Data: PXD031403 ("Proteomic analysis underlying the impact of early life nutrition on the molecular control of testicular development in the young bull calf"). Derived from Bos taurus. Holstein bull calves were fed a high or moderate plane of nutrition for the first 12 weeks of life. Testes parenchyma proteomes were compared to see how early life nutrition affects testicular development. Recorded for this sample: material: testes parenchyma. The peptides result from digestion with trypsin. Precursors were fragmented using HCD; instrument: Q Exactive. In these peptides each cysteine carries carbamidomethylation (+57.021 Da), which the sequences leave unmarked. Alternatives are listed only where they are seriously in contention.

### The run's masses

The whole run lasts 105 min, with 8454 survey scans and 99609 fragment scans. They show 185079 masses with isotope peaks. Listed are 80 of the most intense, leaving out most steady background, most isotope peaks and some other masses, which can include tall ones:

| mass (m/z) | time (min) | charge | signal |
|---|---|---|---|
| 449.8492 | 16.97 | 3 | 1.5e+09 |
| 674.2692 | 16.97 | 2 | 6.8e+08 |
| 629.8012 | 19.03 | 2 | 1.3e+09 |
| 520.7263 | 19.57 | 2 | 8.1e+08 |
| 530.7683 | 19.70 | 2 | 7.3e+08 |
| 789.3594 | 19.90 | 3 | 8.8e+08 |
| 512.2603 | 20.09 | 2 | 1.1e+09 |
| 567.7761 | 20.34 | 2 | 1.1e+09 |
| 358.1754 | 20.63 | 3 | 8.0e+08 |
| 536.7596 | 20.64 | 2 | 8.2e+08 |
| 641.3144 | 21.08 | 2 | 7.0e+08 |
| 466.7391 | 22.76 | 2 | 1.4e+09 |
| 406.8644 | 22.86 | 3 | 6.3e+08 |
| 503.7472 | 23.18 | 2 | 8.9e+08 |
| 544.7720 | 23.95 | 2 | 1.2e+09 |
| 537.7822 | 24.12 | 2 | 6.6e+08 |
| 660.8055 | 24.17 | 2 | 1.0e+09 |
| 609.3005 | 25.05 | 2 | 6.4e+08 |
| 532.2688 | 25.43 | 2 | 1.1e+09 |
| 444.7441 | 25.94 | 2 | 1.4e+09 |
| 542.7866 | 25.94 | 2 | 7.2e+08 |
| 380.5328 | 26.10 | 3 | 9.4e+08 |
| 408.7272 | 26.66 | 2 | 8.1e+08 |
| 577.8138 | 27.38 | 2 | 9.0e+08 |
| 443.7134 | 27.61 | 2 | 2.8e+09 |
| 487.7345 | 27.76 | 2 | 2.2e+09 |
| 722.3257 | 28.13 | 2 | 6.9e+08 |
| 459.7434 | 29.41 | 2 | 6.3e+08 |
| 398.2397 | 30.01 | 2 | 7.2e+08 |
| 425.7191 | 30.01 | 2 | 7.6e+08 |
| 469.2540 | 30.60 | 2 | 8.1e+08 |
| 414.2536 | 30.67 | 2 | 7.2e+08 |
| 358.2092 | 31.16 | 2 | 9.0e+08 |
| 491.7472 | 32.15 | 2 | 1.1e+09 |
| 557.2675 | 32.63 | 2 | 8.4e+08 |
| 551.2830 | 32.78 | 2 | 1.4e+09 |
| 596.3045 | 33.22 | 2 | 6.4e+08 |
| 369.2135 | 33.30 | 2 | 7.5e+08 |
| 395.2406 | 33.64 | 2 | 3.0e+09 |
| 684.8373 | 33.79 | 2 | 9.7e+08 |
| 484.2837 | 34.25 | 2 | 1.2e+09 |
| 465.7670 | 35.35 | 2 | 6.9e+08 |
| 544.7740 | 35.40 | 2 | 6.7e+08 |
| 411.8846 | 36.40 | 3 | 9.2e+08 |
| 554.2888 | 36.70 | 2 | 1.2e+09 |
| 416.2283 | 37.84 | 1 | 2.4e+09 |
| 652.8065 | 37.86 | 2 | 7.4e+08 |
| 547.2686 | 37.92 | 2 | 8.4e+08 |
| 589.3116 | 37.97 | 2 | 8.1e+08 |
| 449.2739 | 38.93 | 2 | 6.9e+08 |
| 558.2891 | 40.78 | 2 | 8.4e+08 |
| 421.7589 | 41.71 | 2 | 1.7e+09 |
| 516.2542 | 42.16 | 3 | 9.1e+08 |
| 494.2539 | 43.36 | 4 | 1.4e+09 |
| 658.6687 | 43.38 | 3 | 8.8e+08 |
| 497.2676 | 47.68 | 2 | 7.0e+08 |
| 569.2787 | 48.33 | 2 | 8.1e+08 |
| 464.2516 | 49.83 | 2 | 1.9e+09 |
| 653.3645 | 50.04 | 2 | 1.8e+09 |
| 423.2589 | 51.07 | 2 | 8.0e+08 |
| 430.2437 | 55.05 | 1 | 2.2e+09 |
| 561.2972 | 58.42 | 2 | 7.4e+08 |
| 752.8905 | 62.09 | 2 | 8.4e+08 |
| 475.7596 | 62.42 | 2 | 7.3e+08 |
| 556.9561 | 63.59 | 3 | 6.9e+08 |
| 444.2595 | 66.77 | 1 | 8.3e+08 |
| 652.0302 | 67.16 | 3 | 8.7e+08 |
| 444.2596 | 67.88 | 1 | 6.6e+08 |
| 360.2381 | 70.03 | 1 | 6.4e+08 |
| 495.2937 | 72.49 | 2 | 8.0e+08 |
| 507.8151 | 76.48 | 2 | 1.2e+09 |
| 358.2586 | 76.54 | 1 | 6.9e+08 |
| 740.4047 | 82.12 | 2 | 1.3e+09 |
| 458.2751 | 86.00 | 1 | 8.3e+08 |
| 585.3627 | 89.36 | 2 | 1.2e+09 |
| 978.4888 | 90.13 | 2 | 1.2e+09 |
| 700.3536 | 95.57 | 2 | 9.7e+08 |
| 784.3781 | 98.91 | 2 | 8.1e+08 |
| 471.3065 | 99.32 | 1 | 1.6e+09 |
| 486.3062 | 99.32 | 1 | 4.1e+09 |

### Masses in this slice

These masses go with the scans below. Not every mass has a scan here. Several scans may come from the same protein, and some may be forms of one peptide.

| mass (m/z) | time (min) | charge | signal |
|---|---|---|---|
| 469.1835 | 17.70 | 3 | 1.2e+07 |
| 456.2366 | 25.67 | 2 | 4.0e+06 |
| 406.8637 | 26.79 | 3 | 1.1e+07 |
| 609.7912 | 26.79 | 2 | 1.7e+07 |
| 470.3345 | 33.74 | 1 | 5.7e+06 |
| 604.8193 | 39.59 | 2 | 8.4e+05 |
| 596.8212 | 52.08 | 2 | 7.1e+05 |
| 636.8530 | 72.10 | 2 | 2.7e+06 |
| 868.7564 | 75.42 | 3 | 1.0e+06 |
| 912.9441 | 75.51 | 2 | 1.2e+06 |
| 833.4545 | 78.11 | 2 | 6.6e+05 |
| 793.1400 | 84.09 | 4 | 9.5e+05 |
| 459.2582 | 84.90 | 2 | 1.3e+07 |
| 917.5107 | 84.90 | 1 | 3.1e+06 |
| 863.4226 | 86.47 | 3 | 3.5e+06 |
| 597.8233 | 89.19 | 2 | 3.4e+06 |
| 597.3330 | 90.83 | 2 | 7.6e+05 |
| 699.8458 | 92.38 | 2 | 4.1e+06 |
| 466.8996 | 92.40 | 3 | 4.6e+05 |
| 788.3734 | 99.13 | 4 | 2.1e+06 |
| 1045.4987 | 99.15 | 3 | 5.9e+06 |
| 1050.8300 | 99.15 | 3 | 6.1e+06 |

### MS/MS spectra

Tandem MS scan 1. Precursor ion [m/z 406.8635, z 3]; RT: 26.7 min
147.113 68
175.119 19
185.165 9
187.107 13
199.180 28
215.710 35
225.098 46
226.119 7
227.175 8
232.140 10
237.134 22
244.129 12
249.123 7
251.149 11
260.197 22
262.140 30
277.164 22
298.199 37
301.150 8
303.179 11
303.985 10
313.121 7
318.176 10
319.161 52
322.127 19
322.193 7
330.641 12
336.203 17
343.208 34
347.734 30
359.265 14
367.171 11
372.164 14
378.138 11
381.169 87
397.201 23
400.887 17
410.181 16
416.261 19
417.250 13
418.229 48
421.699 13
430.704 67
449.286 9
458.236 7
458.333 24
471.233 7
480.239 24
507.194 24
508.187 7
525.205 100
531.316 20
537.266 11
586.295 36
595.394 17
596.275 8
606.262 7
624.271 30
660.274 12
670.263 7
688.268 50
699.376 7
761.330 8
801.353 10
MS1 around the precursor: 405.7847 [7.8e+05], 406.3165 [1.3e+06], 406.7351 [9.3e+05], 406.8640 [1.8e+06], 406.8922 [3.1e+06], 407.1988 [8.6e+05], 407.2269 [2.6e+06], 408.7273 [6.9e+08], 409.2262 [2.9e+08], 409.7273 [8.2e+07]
Peak identities: y1 +K = 147.113 | y2 +N[Deamidated] = 262.140 | y3 +G = 319.161 | y4 +V = 418.229 | y5 +L = 531.316 | b2 +SH = 225.098 | b4 +GQ = 410.181 | b5 +D = 525.205 | b6 +Y = 688.268 | b7 +L = 801.353 | y2-H2O = 244.129 | y3-H2O = 301.150 | b5-H2O = 507.194 | b6-H2O = 670.263 | a6 = 660.274
Peptide call: SHGQDYLVGN[Deamidated]K
Assignment confidence: near certain
Protein: Glutathione S-transferase A1 (GSTA1, Q28035)

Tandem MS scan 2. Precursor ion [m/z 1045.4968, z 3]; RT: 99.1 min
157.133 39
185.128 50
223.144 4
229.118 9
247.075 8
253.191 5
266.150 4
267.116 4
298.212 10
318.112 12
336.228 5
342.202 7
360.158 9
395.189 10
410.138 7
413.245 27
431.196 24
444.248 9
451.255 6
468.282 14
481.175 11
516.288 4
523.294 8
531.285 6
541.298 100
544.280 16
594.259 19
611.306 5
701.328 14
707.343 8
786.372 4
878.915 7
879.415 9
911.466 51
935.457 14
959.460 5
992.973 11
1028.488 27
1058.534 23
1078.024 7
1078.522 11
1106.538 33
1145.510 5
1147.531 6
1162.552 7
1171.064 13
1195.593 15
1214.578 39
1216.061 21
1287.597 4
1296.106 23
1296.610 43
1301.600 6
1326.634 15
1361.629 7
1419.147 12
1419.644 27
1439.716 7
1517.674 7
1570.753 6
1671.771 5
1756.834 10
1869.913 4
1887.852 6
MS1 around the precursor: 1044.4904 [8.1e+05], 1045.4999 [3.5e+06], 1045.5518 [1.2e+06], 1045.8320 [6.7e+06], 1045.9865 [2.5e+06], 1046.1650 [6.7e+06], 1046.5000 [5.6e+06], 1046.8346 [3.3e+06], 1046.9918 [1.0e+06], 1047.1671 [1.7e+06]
Peak identities: y4 = 444.248 | y5 +P = 541.298 | y6 +C = 701.328 | y8 +PL = 911.466 | y9 +F = 1058.534 | y10 +H = 1195.593 | y11 +M = 1326.634 | y12 +I = 1439.716 | y13 +M = 1570.753 | y15 +GE = 1756.834 | y15²⁺ = 878.915 | y16 +L = 1869.913 | y16²⁺ = 935.457 | y17²⁺ +D = 992.973 | y18²⁺ +A = 1028.488 | y19²⁺ +V = 1078.024 | y20²⁺ +G = 1106.538 | y21²⁺ +E = 1171.064 | y22²⁺ +S = 1214.578 | y23²⁺ +Y = 1296.106 | y24²⁺ +M = 1361.629 | y25²⁺ +D = 1419.147 | b2 +AL = 185.128 | b3 +I = 298.212 | b4 +D = 413.245 | b5 +M = 544.280 | b6 +Y = 707.343 | y5-H2O = 523.294 | y21-NH3²⁺ = 1162.552 | y23-NH3²⁺ = 1287.597 | a2 = 157.133 | a5 = 516.288 | ID internal = 229.118 | DM internal = 247.075 | PPA internal = 266.150 | GEM internal = 318.112 | LID internal = 342.202 | IDM internal = 360.158 | DMY internal = 410.138 | LGEM internal = 431.196 | y15²⁺+i = 879.415 | y19²⁺+i = 1078.522 | y23²⁺+i = 1296.610 | y25²⁺+i = 1419.644
Peptide call: ALIDMYSEGVADLGEMIMHFPLCPPAEK
Assignment confidence: near certain
Protein: Glutathione S-transferase A1 (GSTA1, Q28035)

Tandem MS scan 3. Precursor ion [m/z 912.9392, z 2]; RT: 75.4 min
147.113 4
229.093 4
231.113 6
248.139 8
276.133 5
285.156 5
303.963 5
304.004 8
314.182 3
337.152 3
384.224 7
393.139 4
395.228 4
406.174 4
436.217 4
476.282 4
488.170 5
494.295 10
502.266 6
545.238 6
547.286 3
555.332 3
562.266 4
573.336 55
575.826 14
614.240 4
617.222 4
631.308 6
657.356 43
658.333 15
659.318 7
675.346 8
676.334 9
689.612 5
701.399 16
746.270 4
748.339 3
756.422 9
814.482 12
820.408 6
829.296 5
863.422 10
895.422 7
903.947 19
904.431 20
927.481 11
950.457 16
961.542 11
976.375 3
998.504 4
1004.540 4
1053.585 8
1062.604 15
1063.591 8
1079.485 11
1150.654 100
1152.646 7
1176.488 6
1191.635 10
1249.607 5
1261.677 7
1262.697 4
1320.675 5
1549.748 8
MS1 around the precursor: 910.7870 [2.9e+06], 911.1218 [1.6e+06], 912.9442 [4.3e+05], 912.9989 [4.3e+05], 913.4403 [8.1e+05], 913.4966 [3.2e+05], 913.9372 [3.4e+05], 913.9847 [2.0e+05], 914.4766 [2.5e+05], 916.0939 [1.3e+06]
Peak identities: y4 = 476.282 | y5 +P = 573.336 | y6 +Q = 701.399 | y7 +L = 814.482 | y8 +F = 961.542 | y9 +T = 1062.604 | y10 +E = 1191.635 | y11 +E = 1320.675 | b2 +QF = 276.133 | b13 = 1549.748 | y5-H2O = 555.332 | b4-NH3 = 488.170 | b5-NH3 = 617.222 | b6-NH3 = 746.270 | a2 = 248.139 | p-H2O²⁺ = 903.947 | p-NH3²⁺ = 904.431
Peptide call: QFNDEETFLQPSLTR
Assignment confidence: near certain
Protein: Syntaxin-17 (STX17, Q5E9Y2)

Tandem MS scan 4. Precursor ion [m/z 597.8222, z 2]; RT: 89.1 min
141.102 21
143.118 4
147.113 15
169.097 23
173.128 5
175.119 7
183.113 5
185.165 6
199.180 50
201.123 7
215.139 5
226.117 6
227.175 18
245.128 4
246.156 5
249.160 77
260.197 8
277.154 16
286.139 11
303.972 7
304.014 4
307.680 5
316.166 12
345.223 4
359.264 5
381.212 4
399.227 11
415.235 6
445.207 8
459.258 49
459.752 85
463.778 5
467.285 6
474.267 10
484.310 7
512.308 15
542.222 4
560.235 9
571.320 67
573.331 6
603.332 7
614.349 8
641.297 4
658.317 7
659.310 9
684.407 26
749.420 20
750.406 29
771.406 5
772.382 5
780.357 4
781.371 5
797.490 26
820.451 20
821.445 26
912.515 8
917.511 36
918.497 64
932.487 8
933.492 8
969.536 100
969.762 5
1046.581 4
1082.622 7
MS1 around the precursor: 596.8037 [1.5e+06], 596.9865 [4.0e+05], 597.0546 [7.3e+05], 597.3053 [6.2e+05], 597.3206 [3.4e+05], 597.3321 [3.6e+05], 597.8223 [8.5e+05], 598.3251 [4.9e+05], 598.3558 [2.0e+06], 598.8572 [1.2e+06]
Peak identities: y1 +K = 147.113 | y2 +L = 260.197 | y3 +V = 359.264 | y5 +EN[Deamidated] = 603.332 | y6 +F = 750.406 | y7 +A = 821.445 | y8 +P = 918.497 | y8²⁺ = 459.752 | b2 +YL = 277.154 | a2 = 249.160 | PAF internal = 316.166 | PAFE internal = 445.207 | PAFEN[Deamidated] internal = 560.235
Peptide call: YLPAFEN[Deamidated]VLK
Assignment confidence: very likely
Protein: Glutathione S-transferase A1 (GSTA1, Q28035)

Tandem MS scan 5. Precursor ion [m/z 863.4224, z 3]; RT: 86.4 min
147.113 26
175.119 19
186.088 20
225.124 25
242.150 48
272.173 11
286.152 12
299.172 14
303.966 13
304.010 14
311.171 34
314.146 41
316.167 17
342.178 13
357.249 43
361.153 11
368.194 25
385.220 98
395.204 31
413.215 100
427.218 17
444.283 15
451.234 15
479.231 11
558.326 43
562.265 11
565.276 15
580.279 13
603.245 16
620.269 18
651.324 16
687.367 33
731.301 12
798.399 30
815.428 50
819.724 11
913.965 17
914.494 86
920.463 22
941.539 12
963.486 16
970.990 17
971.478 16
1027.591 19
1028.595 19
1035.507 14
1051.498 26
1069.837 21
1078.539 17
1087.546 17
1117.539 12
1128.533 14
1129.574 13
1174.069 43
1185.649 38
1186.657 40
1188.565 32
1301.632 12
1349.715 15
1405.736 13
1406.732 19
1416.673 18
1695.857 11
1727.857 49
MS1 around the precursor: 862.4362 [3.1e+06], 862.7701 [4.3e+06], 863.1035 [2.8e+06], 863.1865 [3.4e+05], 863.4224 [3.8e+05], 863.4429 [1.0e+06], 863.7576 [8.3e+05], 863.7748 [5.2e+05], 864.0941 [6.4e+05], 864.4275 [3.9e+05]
Peak identities: y1 +R = 175.119 | y3 +FE = 451.234 | y4 +N = 565.276 | y7 +NQI = 920.463 | y8 +M = 1051.498 | y9 +H = 1188.565 | y10 +I = 1301.632 | y10²⁺ = 651.324 | y11 +D = 1416.673 | y14 +PTI = 1727.857 | y15²⁺ +V = 913.965 | y16²⁺ +N = 970.990 | y17²⁺ +E = 1035.507 | y20²⁺ +GGY = 1174.069 | b2 +IQ = 242.150 | b3 +G = 299.172 | y2-H2O = 286.152 | y6-NH3²⁺ = 395.204 | b2-NH3 = 225.124 | NVP internal = 311.171 | PTID internal = 427.218
Peptide call: IQGGYENVPTIDIHMNQINFER
Assignment confidence: near certain
Protein: Procollagen-lysine,2-oxoglutarate 5-dioxygenase 1 (PLOD1, O77588)

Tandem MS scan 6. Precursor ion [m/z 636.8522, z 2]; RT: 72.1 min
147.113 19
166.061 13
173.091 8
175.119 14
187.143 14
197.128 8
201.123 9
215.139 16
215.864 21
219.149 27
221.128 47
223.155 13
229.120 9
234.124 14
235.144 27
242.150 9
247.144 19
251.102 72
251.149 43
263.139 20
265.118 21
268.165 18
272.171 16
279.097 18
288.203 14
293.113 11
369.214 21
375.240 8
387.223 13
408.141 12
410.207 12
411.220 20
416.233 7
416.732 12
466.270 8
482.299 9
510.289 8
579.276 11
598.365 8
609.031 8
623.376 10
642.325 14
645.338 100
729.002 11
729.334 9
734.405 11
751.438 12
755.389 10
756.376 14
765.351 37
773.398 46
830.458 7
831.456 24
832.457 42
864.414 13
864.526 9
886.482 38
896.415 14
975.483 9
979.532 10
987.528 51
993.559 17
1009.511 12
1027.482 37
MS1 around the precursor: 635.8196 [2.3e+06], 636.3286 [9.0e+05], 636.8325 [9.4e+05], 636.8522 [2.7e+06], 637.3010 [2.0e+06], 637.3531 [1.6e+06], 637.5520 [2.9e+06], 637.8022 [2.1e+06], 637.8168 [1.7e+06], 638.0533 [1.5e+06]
Peak identities: y1 +R = 175.119 | y2 +I = 288.203 | y5 +PME = 645.338 | y6 +Q = 773.398 | y7 +L = 886.482 | y8 +T = 987.528 | b2 +AT = 173.091 | b4 +IT = 387.223 | y6-H2O = 755.389 | y6-NH3 = 756.376 | b3-H2O = 268.165 | b4-H2O = 369.214 | b5-H2O = 482.299
Peptide call: ATITLQPMEIR
Assignment confidence: near certain
Protein: Lysosomal alpha-mannosidase (MAN2B1, Q29451)

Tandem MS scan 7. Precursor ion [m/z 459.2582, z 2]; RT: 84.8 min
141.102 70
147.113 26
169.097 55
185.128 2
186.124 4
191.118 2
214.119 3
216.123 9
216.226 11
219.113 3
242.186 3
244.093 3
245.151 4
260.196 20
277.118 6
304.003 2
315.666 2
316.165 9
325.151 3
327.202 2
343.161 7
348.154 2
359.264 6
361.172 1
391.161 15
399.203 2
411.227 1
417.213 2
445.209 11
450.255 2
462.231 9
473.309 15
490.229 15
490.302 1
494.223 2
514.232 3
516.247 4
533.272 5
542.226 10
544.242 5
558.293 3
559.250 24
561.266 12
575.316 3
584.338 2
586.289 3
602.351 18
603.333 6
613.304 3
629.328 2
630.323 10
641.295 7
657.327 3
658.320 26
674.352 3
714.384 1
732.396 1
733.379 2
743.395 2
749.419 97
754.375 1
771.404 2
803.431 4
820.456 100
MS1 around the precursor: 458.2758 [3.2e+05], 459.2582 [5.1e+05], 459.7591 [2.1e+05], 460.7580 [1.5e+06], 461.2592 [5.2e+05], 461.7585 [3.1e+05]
Against scan 4, this peptide measures about 277.13 Da lighter. The peaks in common include that scan's y1, y2 and y3.
Peak identities: y1 +K = 147.113 | y2 +L = 260.196 | y3 +V = 359.264 | y4 +N = 473.309 | y5 +E = 602.351 | y6 +F = 749.419 | y7 +A = 820.456 | b2 +PA = 169.097 | b3 +F = 316.165 | b4 +E = 445.209 | b5 +N = 559.250 | b6 +V = 658.320 | b7 +L = 771.404 | y2-H2O = 242.186 | y5-H2O = 584.338 | y6-NH3 = 732.396 | y7-NH3 = 803.431 | b5-NH3 = 542.226 | b6-NH3 = 641.295 | b7-NH3 = 754.375 | a2 = 141.102 | a4 = 417.213 | a6 = 630.323 | p-H2O²⁺ = 450.255 | NV-CO internal = 186.124 | AF-CO internal = 191.118 | NV internal = 214.119 | AF internal = 219.113 | EN internal = 244.093 | FE internal = 277.118 | ENV-H2O internal = 325.151 | NVL internal = 327.202 | ENV internal = 343.161 | AFE internal = 348.154 | FEN internal = 391.161 | FENV internal = 490.229
Peptide call: PAFENVLK
Assignment confidence: near certain
Protein: Glutathione S-transferase A1 (GSTA1, Q28035)

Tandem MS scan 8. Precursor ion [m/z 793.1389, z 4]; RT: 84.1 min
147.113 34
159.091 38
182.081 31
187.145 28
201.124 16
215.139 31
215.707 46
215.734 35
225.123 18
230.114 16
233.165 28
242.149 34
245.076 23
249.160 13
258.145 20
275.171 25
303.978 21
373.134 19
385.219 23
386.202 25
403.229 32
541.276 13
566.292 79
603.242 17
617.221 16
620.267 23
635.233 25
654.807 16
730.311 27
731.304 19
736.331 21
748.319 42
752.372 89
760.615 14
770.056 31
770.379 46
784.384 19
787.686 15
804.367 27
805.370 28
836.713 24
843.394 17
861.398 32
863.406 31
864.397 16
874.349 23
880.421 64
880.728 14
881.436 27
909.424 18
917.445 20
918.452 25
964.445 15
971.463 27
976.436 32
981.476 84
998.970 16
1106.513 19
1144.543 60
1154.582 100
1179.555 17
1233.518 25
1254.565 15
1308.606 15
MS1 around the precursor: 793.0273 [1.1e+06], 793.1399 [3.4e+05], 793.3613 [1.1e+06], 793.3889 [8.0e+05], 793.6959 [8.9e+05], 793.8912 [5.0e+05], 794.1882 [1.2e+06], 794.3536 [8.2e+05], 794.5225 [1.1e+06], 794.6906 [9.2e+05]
Peak identities: y1 +K = 147.113 | y15²⁺ = 998.970 | y18²⁺ +PTI = 1154.582 | y18³⁺ = 770.056 | b2 +IQ = 242.149 | b8 = 861.398 | b2-NH3 = 225.123 | b8-H2O = 843.394 | immonium W = 159.091
Peptide call: IQGGYENVPTIDIHMNQINFEREWHK isolated at M+1
Assignment confidence: toss-up
Protein: Procollagen-lysine,2-oxoglutarate 5-dioxygenase 1 (PLOD1, O77588), if the peptide is right

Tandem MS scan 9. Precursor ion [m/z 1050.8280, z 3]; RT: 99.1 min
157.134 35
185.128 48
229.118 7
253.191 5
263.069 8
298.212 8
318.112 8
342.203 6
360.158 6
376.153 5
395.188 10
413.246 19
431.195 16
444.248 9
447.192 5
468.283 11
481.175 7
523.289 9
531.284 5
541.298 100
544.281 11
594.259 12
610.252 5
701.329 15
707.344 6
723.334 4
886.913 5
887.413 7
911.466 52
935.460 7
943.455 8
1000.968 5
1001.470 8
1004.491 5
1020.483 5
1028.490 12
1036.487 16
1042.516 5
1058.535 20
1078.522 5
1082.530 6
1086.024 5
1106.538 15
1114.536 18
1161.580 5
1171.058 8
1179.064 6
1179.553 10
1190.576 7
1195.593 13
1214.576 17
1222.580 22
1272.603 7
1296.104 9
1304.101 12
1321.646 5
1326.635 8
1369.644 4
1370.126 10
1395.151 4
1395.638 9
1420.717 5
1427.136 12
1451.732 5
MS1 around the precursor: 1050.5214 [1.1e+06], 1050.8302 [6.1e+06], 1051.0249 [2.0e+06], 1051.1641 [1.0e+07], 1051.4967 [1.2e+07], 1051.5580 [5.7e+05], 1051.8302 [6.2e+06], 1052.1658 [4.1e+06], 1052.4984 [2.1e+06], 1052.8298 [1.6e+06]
Against scan 2, this peptide measures about 15.99 Da heavier. Recurring here: scan 2's b6, y4, y5, y6, y8, y9, y10 and y11. Shifted by that mass, divided by the ion's charge: that scan's y15²⁺ to 886.913, y16²⁺ to 943.455, y17²⁺ to 1000.968, y18²⁺ to 1036.487, y19²⁺ to 1086.024.
Peak identities: y4 = 444.248 | y5 +P = 541.298 | y6 +C = 701.329 | y8 +PL = 911.466 | y9 +F = 1058.535 | y10 +H = 1195.593 | y11 +M = 1326.635 | y15²⁺ = 886.913 | y16²⁺ +L = 943.455 | y17²⁺ +D = 1000.968 | y18²⁺ +A = 1036.487 | y19²⁺ +V = 1086.024 | y20²⁺ +G = 1114.536 | y21²⁺ +E = 1179.064 | y22²⁺ +S = 1222.580 | y23²⁺ +Y = 1304.101 | y25²⁺ +DM = 1427.136 | b2 +AL = 185.128 | b3 +I = 298.212 | b5 +DM = 544.281 | b6 +Y = 707.344 | y5-H2O = 523.289 | y18-CH4SO²⁺ = 1004.491 | y20-CH4SO²⁺ = 1082.530 | y22-CH4SO²⁺ = 1190.576 | a2 = 157.134 | ID internal = 229.118 | LID internal = 342.203 | IDM internal = 360.158 | LGEM[Oxidation] internal = 447.192 | y15²⁺+i = 887.413 | y17²⁺+i = 1001.470
Peptide call: ALIDMYSEGVADLGEM[Oxidation]IMHFPLCPPAEK
Assignment confidence: very likely
Protein: Glutathione S-transferase A1 (GSTA1, Q28035)

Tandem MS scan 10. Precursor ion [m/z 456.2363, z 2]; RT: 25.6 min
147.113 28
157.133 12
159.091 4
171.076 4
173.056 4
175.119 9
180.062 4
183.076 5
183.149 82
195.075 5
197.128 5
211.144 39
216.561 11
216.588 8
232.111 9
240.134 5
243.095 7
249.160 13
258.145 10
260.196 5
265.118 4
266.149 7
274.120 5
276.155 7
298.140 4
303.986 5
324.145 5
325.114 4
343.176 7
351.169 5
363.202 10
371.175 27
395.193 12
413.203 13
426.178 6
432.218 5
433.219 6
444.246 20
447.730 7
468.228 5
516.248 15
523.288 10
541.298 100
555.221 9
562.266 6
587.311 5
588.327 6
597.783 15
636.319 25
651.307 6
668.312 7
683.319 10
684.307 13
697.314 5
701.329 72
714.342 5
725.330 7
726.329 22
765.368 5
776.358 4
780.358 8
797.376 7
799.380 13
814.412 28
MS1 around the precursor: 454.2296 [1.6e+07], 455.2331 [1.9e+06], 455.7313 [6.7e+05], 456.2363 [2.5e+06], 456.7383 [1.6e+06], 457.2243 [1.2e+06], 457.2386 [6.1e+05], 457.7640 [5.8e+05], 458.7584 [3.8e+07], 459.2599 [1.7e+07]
Against scan 2, this peptide measures about 2223.01 Da lighter. Shared peaks include that scan's y4, y5 and y6.
Peak identities: y1 +K = 147.113 | y2 +E = 276.155 | y4 +PA = 444.246 | y5 +P = 541.298 | y6 +C = 701.329 | y6²⁺ = 351.169 | y7 +L = 814.412 | b2 +PL = 211.144 | b3 +C = 371.175 | b4 +P = 468.228 | b6 +PA = 636.319 | y2-H2O = 258.145 | y5-H2O = 523.288 | y6-H2O = 683.319 | y6-NH3 = 684.307 | a2 = 183.149 | a3 = 343.176 | PPA internal = 266.149 | LC internal = 274.120 | PAE internal = 298.140 | PPAE internal = 395.193 | CPPA internal = 426.178
Peptide call: PLCPPAEK
Assignment confidence: near certain
Protein: Glutathione S-transferase A1 (GSTA1, Q28035)

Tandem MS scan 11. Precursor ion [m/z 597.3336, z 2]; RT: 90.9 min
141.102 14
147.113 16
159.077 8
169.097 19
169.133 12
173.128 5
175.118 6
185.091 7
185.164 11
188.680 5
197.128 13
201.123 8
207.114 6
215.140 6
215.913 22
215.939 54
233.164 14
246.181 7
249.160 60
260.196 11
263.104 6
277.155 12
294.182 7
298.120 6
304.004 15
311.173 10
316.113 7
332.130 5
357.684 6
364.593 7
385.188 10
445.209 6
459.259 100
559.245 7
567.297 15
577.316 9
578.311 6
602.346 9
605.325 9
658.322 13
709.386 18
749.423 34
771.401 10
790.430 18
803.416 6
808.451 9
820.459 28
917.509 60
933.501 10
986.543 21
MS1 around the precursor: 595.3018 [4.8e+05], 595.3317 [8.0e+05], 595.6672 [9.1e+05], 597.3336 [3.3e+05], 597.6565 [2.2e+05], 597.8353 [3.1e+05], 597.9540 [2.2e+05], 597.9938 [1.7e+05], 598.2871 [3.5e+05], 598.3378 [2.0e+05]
Against scan 4, the neutral mass is about 0.98 Da lighter. Recurring here: scan 4's b2, y1 and y2. Moved by the same mass, divided by the ion's charge: scan 4's y5 to 602.346, y6 to 749.423, y7 to 820.459, y8 to 917.509, y8²⁺ to 459.259.
Peak identities: y1 +K = 147.113 | y2 +L = 260.196 | y5 +ENV = 602.346 | y6 +F = 749.423 | y7 +A = 820.459 | y8 +P = 917.509 | y8²⁺ = 459.259 | b2 +YL = 277.155 | a2 = 249.160 | PA-CO internal = 141.102 | PA internal = 169.097 | PAFE internal = 445.209 | PAFENV internal = 658.322
Peptide call: YLPAFENVLK
Assignment confidence: near certain
Protein: Glutathione S-transferase A1 (GSTA1, Q28035)

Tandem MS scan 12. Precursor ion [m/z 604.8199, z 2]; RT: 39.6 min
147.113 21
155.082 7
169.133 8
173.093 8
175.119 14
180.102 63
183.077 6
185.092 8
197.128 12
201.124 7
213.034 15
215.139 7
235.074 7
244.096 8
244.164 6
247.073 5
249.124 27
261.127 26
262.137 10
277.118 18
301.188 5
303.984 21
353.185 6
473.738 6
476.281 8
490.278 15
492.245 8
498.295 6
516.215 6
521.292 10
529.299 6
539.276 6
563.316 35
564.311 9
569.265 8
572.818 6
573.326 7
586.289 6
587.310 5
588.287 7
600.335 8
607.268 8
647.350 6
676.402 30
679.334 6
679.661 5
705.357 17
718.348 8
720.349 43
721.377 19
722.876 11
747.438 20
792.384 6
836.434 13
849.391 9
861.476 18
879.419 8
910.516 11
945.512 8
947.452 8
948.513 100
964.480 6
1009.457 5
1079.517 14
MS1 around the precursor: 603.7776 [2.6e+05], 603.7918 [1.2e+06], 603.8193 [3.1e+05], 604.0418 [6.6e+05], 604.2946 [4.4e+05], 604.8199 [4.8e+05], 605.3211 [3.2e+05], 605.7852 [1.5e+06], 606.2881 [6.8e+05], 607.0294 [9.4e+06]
Peak identities: y1 +R = 175.119 | y4 +TVT = 476.281 | y5 +S = 563.316 | y6 +L = 676.402 | y7 +A = 747.438 | y8 +N = 861.476 | y9 +S = 948.513 | b2 +LM[Oxidation] = 261.127 | y10-H2O²⁺ = 539.276 | b2-CH4SO = 197.128 | b5-NH3 = 516.215 | p-CH4SO²⁺ = 572.818
Peptide call: LM[Oxidation]SNALSTVTR
Assignment confidence: near certain
Protein: Mitochondrial carrier homolog 1 (MTCH1, A7YY65)

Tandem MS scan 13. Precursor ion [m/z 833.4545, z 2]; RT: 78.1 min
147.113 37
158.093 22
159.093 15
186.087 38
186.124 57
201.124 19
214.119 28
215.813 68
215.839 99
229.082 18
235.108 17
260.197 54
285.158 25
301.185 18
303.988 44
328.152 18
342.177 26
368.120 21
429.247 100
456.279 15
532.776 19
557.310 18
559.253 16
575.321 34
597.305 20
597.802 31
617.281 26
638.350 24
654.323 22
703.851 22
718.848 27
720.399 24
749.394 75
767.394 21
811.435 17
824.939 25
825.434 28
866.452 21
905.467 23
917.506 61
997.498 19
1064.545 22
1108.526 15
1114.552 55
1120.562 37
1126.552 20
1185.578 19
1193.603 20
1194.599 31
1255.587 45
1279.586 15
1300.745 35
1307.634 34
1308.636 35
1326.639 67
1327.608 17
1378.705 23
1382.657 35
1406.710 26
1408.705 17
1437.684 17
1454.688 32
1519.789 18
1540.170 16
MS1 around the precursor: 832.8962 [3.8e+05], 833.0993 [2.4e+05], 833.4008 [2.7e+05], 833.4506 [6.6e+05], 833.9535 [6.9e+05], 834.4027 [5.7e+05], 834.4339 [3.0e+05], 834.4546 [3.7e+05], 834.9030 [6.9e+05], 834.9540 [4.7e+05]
Compared with scan 11, the neutral mass is about 472.24 Da heavier. Shared peaks include scan 11's y1, y2 and y8. Shifted by that mass: scan 11's b2 to 749.394 (b6 here).
Peak identities: y1 +K = 147.113 | y2 +L = 260.197 | y8 = 917.506 | b6 = 749.394 | b9 +PAF = 1064.545 | b9²⁺ = 532.776 | b10 +E = 1193.603 | b10²⁺ = 597.305 | b11 +N = 1307.634 | b11²⁺ = 654.323 | b12 +V = 1406.710 | b12²⁺ = 703.851 | b13 +L = 1519.789 | y4-NH3 = 456.279 | a12 = 1378.705 | p-NH3²⁺ = 824.939 | LPAF internal = 429.247 | PAFEN internal = 559.253 | p-NH3²⁺+i = 825.434 | b11+i = 1308.636
Peptide call: TTNRYLPAFENVLK
Assignment confidence: very likely
Protein: Glutathione S-transferase A1 (GSTA1, Q28035)
Probably co-isolated: NVQAEEMVEFSSGLK, charge 2, m/z 834.40; its peaks: b2 = 214.119 | b3 = 342.177 | y6 = 638.350 | y7 = 767.394 | y9 = 997.498 | y10 = 1126.552 | y11 = 1255.587 | y13 = 1454.688

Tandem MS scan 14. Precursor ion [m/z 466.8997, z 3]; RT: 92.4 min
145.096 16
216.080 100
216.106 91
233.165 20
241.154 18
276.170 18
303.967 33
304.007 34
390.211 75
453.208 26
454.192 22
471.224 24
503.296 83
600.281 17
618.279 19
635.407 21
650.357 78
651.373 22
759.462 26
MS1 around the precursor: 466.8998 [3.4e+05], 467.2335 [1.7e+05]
Peak identities: y3 +TNR = 390.211 | y4 +L = 503.296 | y5 +F = 650.357 | b4 = 471.224 | b5 +F = 618.279 | b4-H2O = 453.208 | b4-NH3 = 454.192 | b5-H2O = 600.281
Peptide call: QQDVFMFLTNR
Assignment confidence: near certain
Protein: Procollagen-lysine,2-oxoglutarate 5-dioxygenase 1 (PLOD1, O77588)

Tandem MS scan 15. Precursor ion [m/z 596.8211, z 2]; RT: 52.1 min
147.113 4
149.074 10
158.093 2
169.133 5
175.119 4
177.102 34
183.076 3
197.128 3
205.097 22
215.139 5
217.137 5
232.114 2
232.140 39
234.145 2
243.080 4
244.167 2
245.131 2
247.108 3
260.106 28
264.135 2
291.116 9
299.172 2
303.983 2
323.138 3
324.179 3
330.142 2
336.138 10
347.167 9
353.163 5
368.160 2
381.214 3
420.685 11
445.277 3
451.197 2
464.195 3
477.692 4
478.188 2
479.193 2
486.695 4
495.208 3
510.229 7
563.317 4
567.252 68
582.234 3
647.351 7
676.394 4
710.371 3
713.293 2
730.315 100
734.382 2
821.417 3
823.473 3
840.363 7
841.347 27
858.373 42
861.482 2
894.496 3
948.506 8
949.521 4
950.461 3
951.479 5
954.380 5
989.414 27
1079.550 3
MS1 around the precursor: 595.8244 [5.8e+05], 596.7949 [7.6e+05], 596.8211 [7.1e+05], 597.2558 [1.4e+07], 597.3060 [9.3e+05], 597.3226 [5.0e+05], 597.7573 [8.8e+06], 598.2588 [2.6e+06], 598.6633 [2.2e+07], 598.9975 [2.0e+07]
Relative to scan 12, the neutral mass is about 16.00 Da lighter. Shared peaks include that scan's y1, y5, y6, y8 and y9. Shifted by that mass: that scan's b2 to 245.131.
Peak identities: y1 +R = 175.119 | y5 = 563.317 | y6 +L = 676.394 | y8 +NA = 861.482 | y9 +S = 948.506 | y10 +M = 1079.550 | b2 +LM = 245.131 | y1-NH3 = 158.093 | a2 = 217.137
Peptide call: LMSNALSTVTR
Assignment confidence: very likely
Protein: Mitochondrial carrier homolog 1 (MTCH1, A7YY65)
Probably co-isolated: GFMQYGYDGR, charge 2, m/z 597.26; its peaks: b2 = 205.097 | y2 = 232.140 | b3 = 336.138 | y3 = 347.167 | b4 = 464.195 | y4 = 510.229 | y5 = 567.252 | y6 = 730.315 | y7 = 858.373 | y8 = 989.414

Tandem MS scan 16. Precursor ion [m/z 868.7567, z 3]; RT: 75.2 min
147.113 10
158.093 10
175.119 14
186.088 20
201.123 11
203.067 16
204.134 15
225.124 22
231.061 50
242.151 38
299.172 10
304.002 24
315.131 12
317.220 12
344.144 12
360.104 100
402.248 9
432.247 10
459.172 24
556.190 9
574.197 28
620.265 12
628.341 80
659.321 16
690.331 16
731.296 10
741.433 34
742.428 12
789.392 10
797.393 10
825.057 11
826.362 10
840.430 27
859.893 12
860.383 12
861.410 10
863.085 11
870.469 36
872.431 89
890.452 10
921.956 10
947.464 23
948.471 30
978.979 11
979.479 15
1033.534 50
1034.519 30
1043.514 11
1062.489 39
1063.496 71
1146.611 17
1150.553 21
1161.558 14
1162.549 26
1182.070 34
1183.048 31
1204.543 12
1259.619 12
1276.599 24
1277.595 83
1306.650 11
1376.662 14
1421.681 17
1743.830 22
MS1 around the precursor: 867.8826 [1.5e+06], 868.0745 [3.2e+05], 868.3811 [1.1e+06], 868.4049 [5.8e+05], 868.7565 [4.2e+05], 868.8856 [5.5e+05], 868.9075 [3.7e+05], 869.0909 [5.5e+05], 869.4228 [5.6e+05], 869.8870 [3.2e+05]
Compared with scan 5, the neutral mass is about 16.00 Da heavier. Recurring here: scan 5's b2, b3 and y1. Moved by the same mass, divided by the ion's charge: that scan's y9 to 1204.543, y10²⁺ to 659.321, y14 to 1743.830, y15²⁺ to 921.956, y16²⁺ to 978.979.
Peak identities: y1 +R = 175.119 | y9 = 1204.543 | y10²⁺ +I = 659.321 | y14 = 1743.830 | y14²⁺ = 872.431 | y15²⁺ +V = 921.956 | y16²⁺ +N = 978.979 | y17²⁺ +E = 1043.514 | y20²⁺ +GGY = 1182.070 | b2 +IQ = 242.151 | b3 +G = 299.172 | b8 = 861.410 | y1-NH3 = 158.093 | y6-NH3 = 789.392 | y14-CH4SO²⁺ = 840.430 | y17-H2O²⁺ = 1034.519 | b2-NH3 = 225.124 | p-NH3³⁺ = 863.085 | y16²⁺+i = 979.479
Peptide call: IQGGYENVPTIDIHM[Oxidation]NQINFER
Assignment confidence: very likely
Protein: Procollagen-lysine,2-oxoglutarate 5-dioxygenase 1 (PLOD1, O77588)

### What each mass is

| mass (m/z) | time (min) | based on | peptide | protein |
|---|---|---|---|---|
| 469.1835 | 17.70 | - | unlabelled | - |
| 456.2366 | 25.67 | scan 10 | PLCPPAEK | GSTA1 |
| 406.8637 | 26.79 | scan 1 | SHGQDYLVGN[Deamidated]K | GSTA1 |
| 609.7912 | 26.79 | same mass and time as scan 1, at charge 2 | SHGQDYLVGN[Deamidated]K | GSTA1 |
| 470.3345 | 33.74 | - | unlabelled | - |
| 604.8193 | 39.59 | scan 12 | LM[Oxidation]SNALSTVTR | MTCH1 |
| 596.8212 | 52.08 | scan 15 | LMSNALSTVTR | MTCH1 |
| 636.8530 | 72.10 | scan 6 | ATITLQPMEIR | MAN2B1 |
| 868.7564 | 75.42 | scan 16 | IQGGYENVPTIDIHM[Oxidation]NQINFER | PLOD1 |
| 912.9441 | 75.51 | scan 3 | QFNDEETFLQPSLTR | STX17 |
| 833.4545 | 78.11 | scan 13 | TTNRYLPAFENVLK | GSTA1 |
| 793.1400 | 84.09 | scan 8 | IQGGYENVPTIDIHMNQINFEREWHK isolated at M+1 (uncertain) | PLOD1, if the peptide is right |
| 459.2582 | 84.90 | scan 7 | PAFENVLK | GSTA1 |
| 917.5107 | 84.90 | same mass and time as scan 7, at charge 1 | PAFENVLK | GSTA1 |
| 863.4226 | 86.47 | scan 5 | IQGGYENVPTIDIHMNQINFER | PLOD1 |
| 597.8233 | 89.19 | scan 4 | YLPAFEN[Deamidated]VLK | GSTA1 |
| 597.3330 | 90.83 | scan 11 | YLPAFENVLK | GSTA1 |
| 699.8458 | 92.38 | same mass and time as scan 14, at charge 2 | QQDVFMFLTNR | PLOD1 |
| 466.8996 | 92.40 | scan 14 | QQDVFMFLTNR | PLOD1 |
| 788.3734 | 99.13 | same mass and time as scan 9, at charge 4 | ALIDMYSEGVADLGEM[Oxidation]IMHFPLCPPAEK | GSTA1 |
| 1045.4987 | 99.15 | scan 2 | ALIDMYSEGVADLGEMIMHFPLCPPAEK | GSTA1 |
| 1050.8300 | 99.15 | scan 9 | ALIDMYSEGVADLGEM[Oxidation]IMHFPLCPPAEK | GSTA1 |

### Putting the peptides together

- Scans 1, 2, 4, 7, 9, 10, 11 and 13: 6 peptides of Glutathione S-transferase A1 (GSTA1, Q28035). These scans cover residues 90-117 and 128-152 of its 222 residues.
- Scans 5, 14 and 16: 2 peptides of Procollagen-lysine,2-oxoglutarate 5-dioxygenase 1 (PLOD1, O77588). These scans cover residues 488-498 and 588-609 of its 726 residues. Scan 8 may belong here too.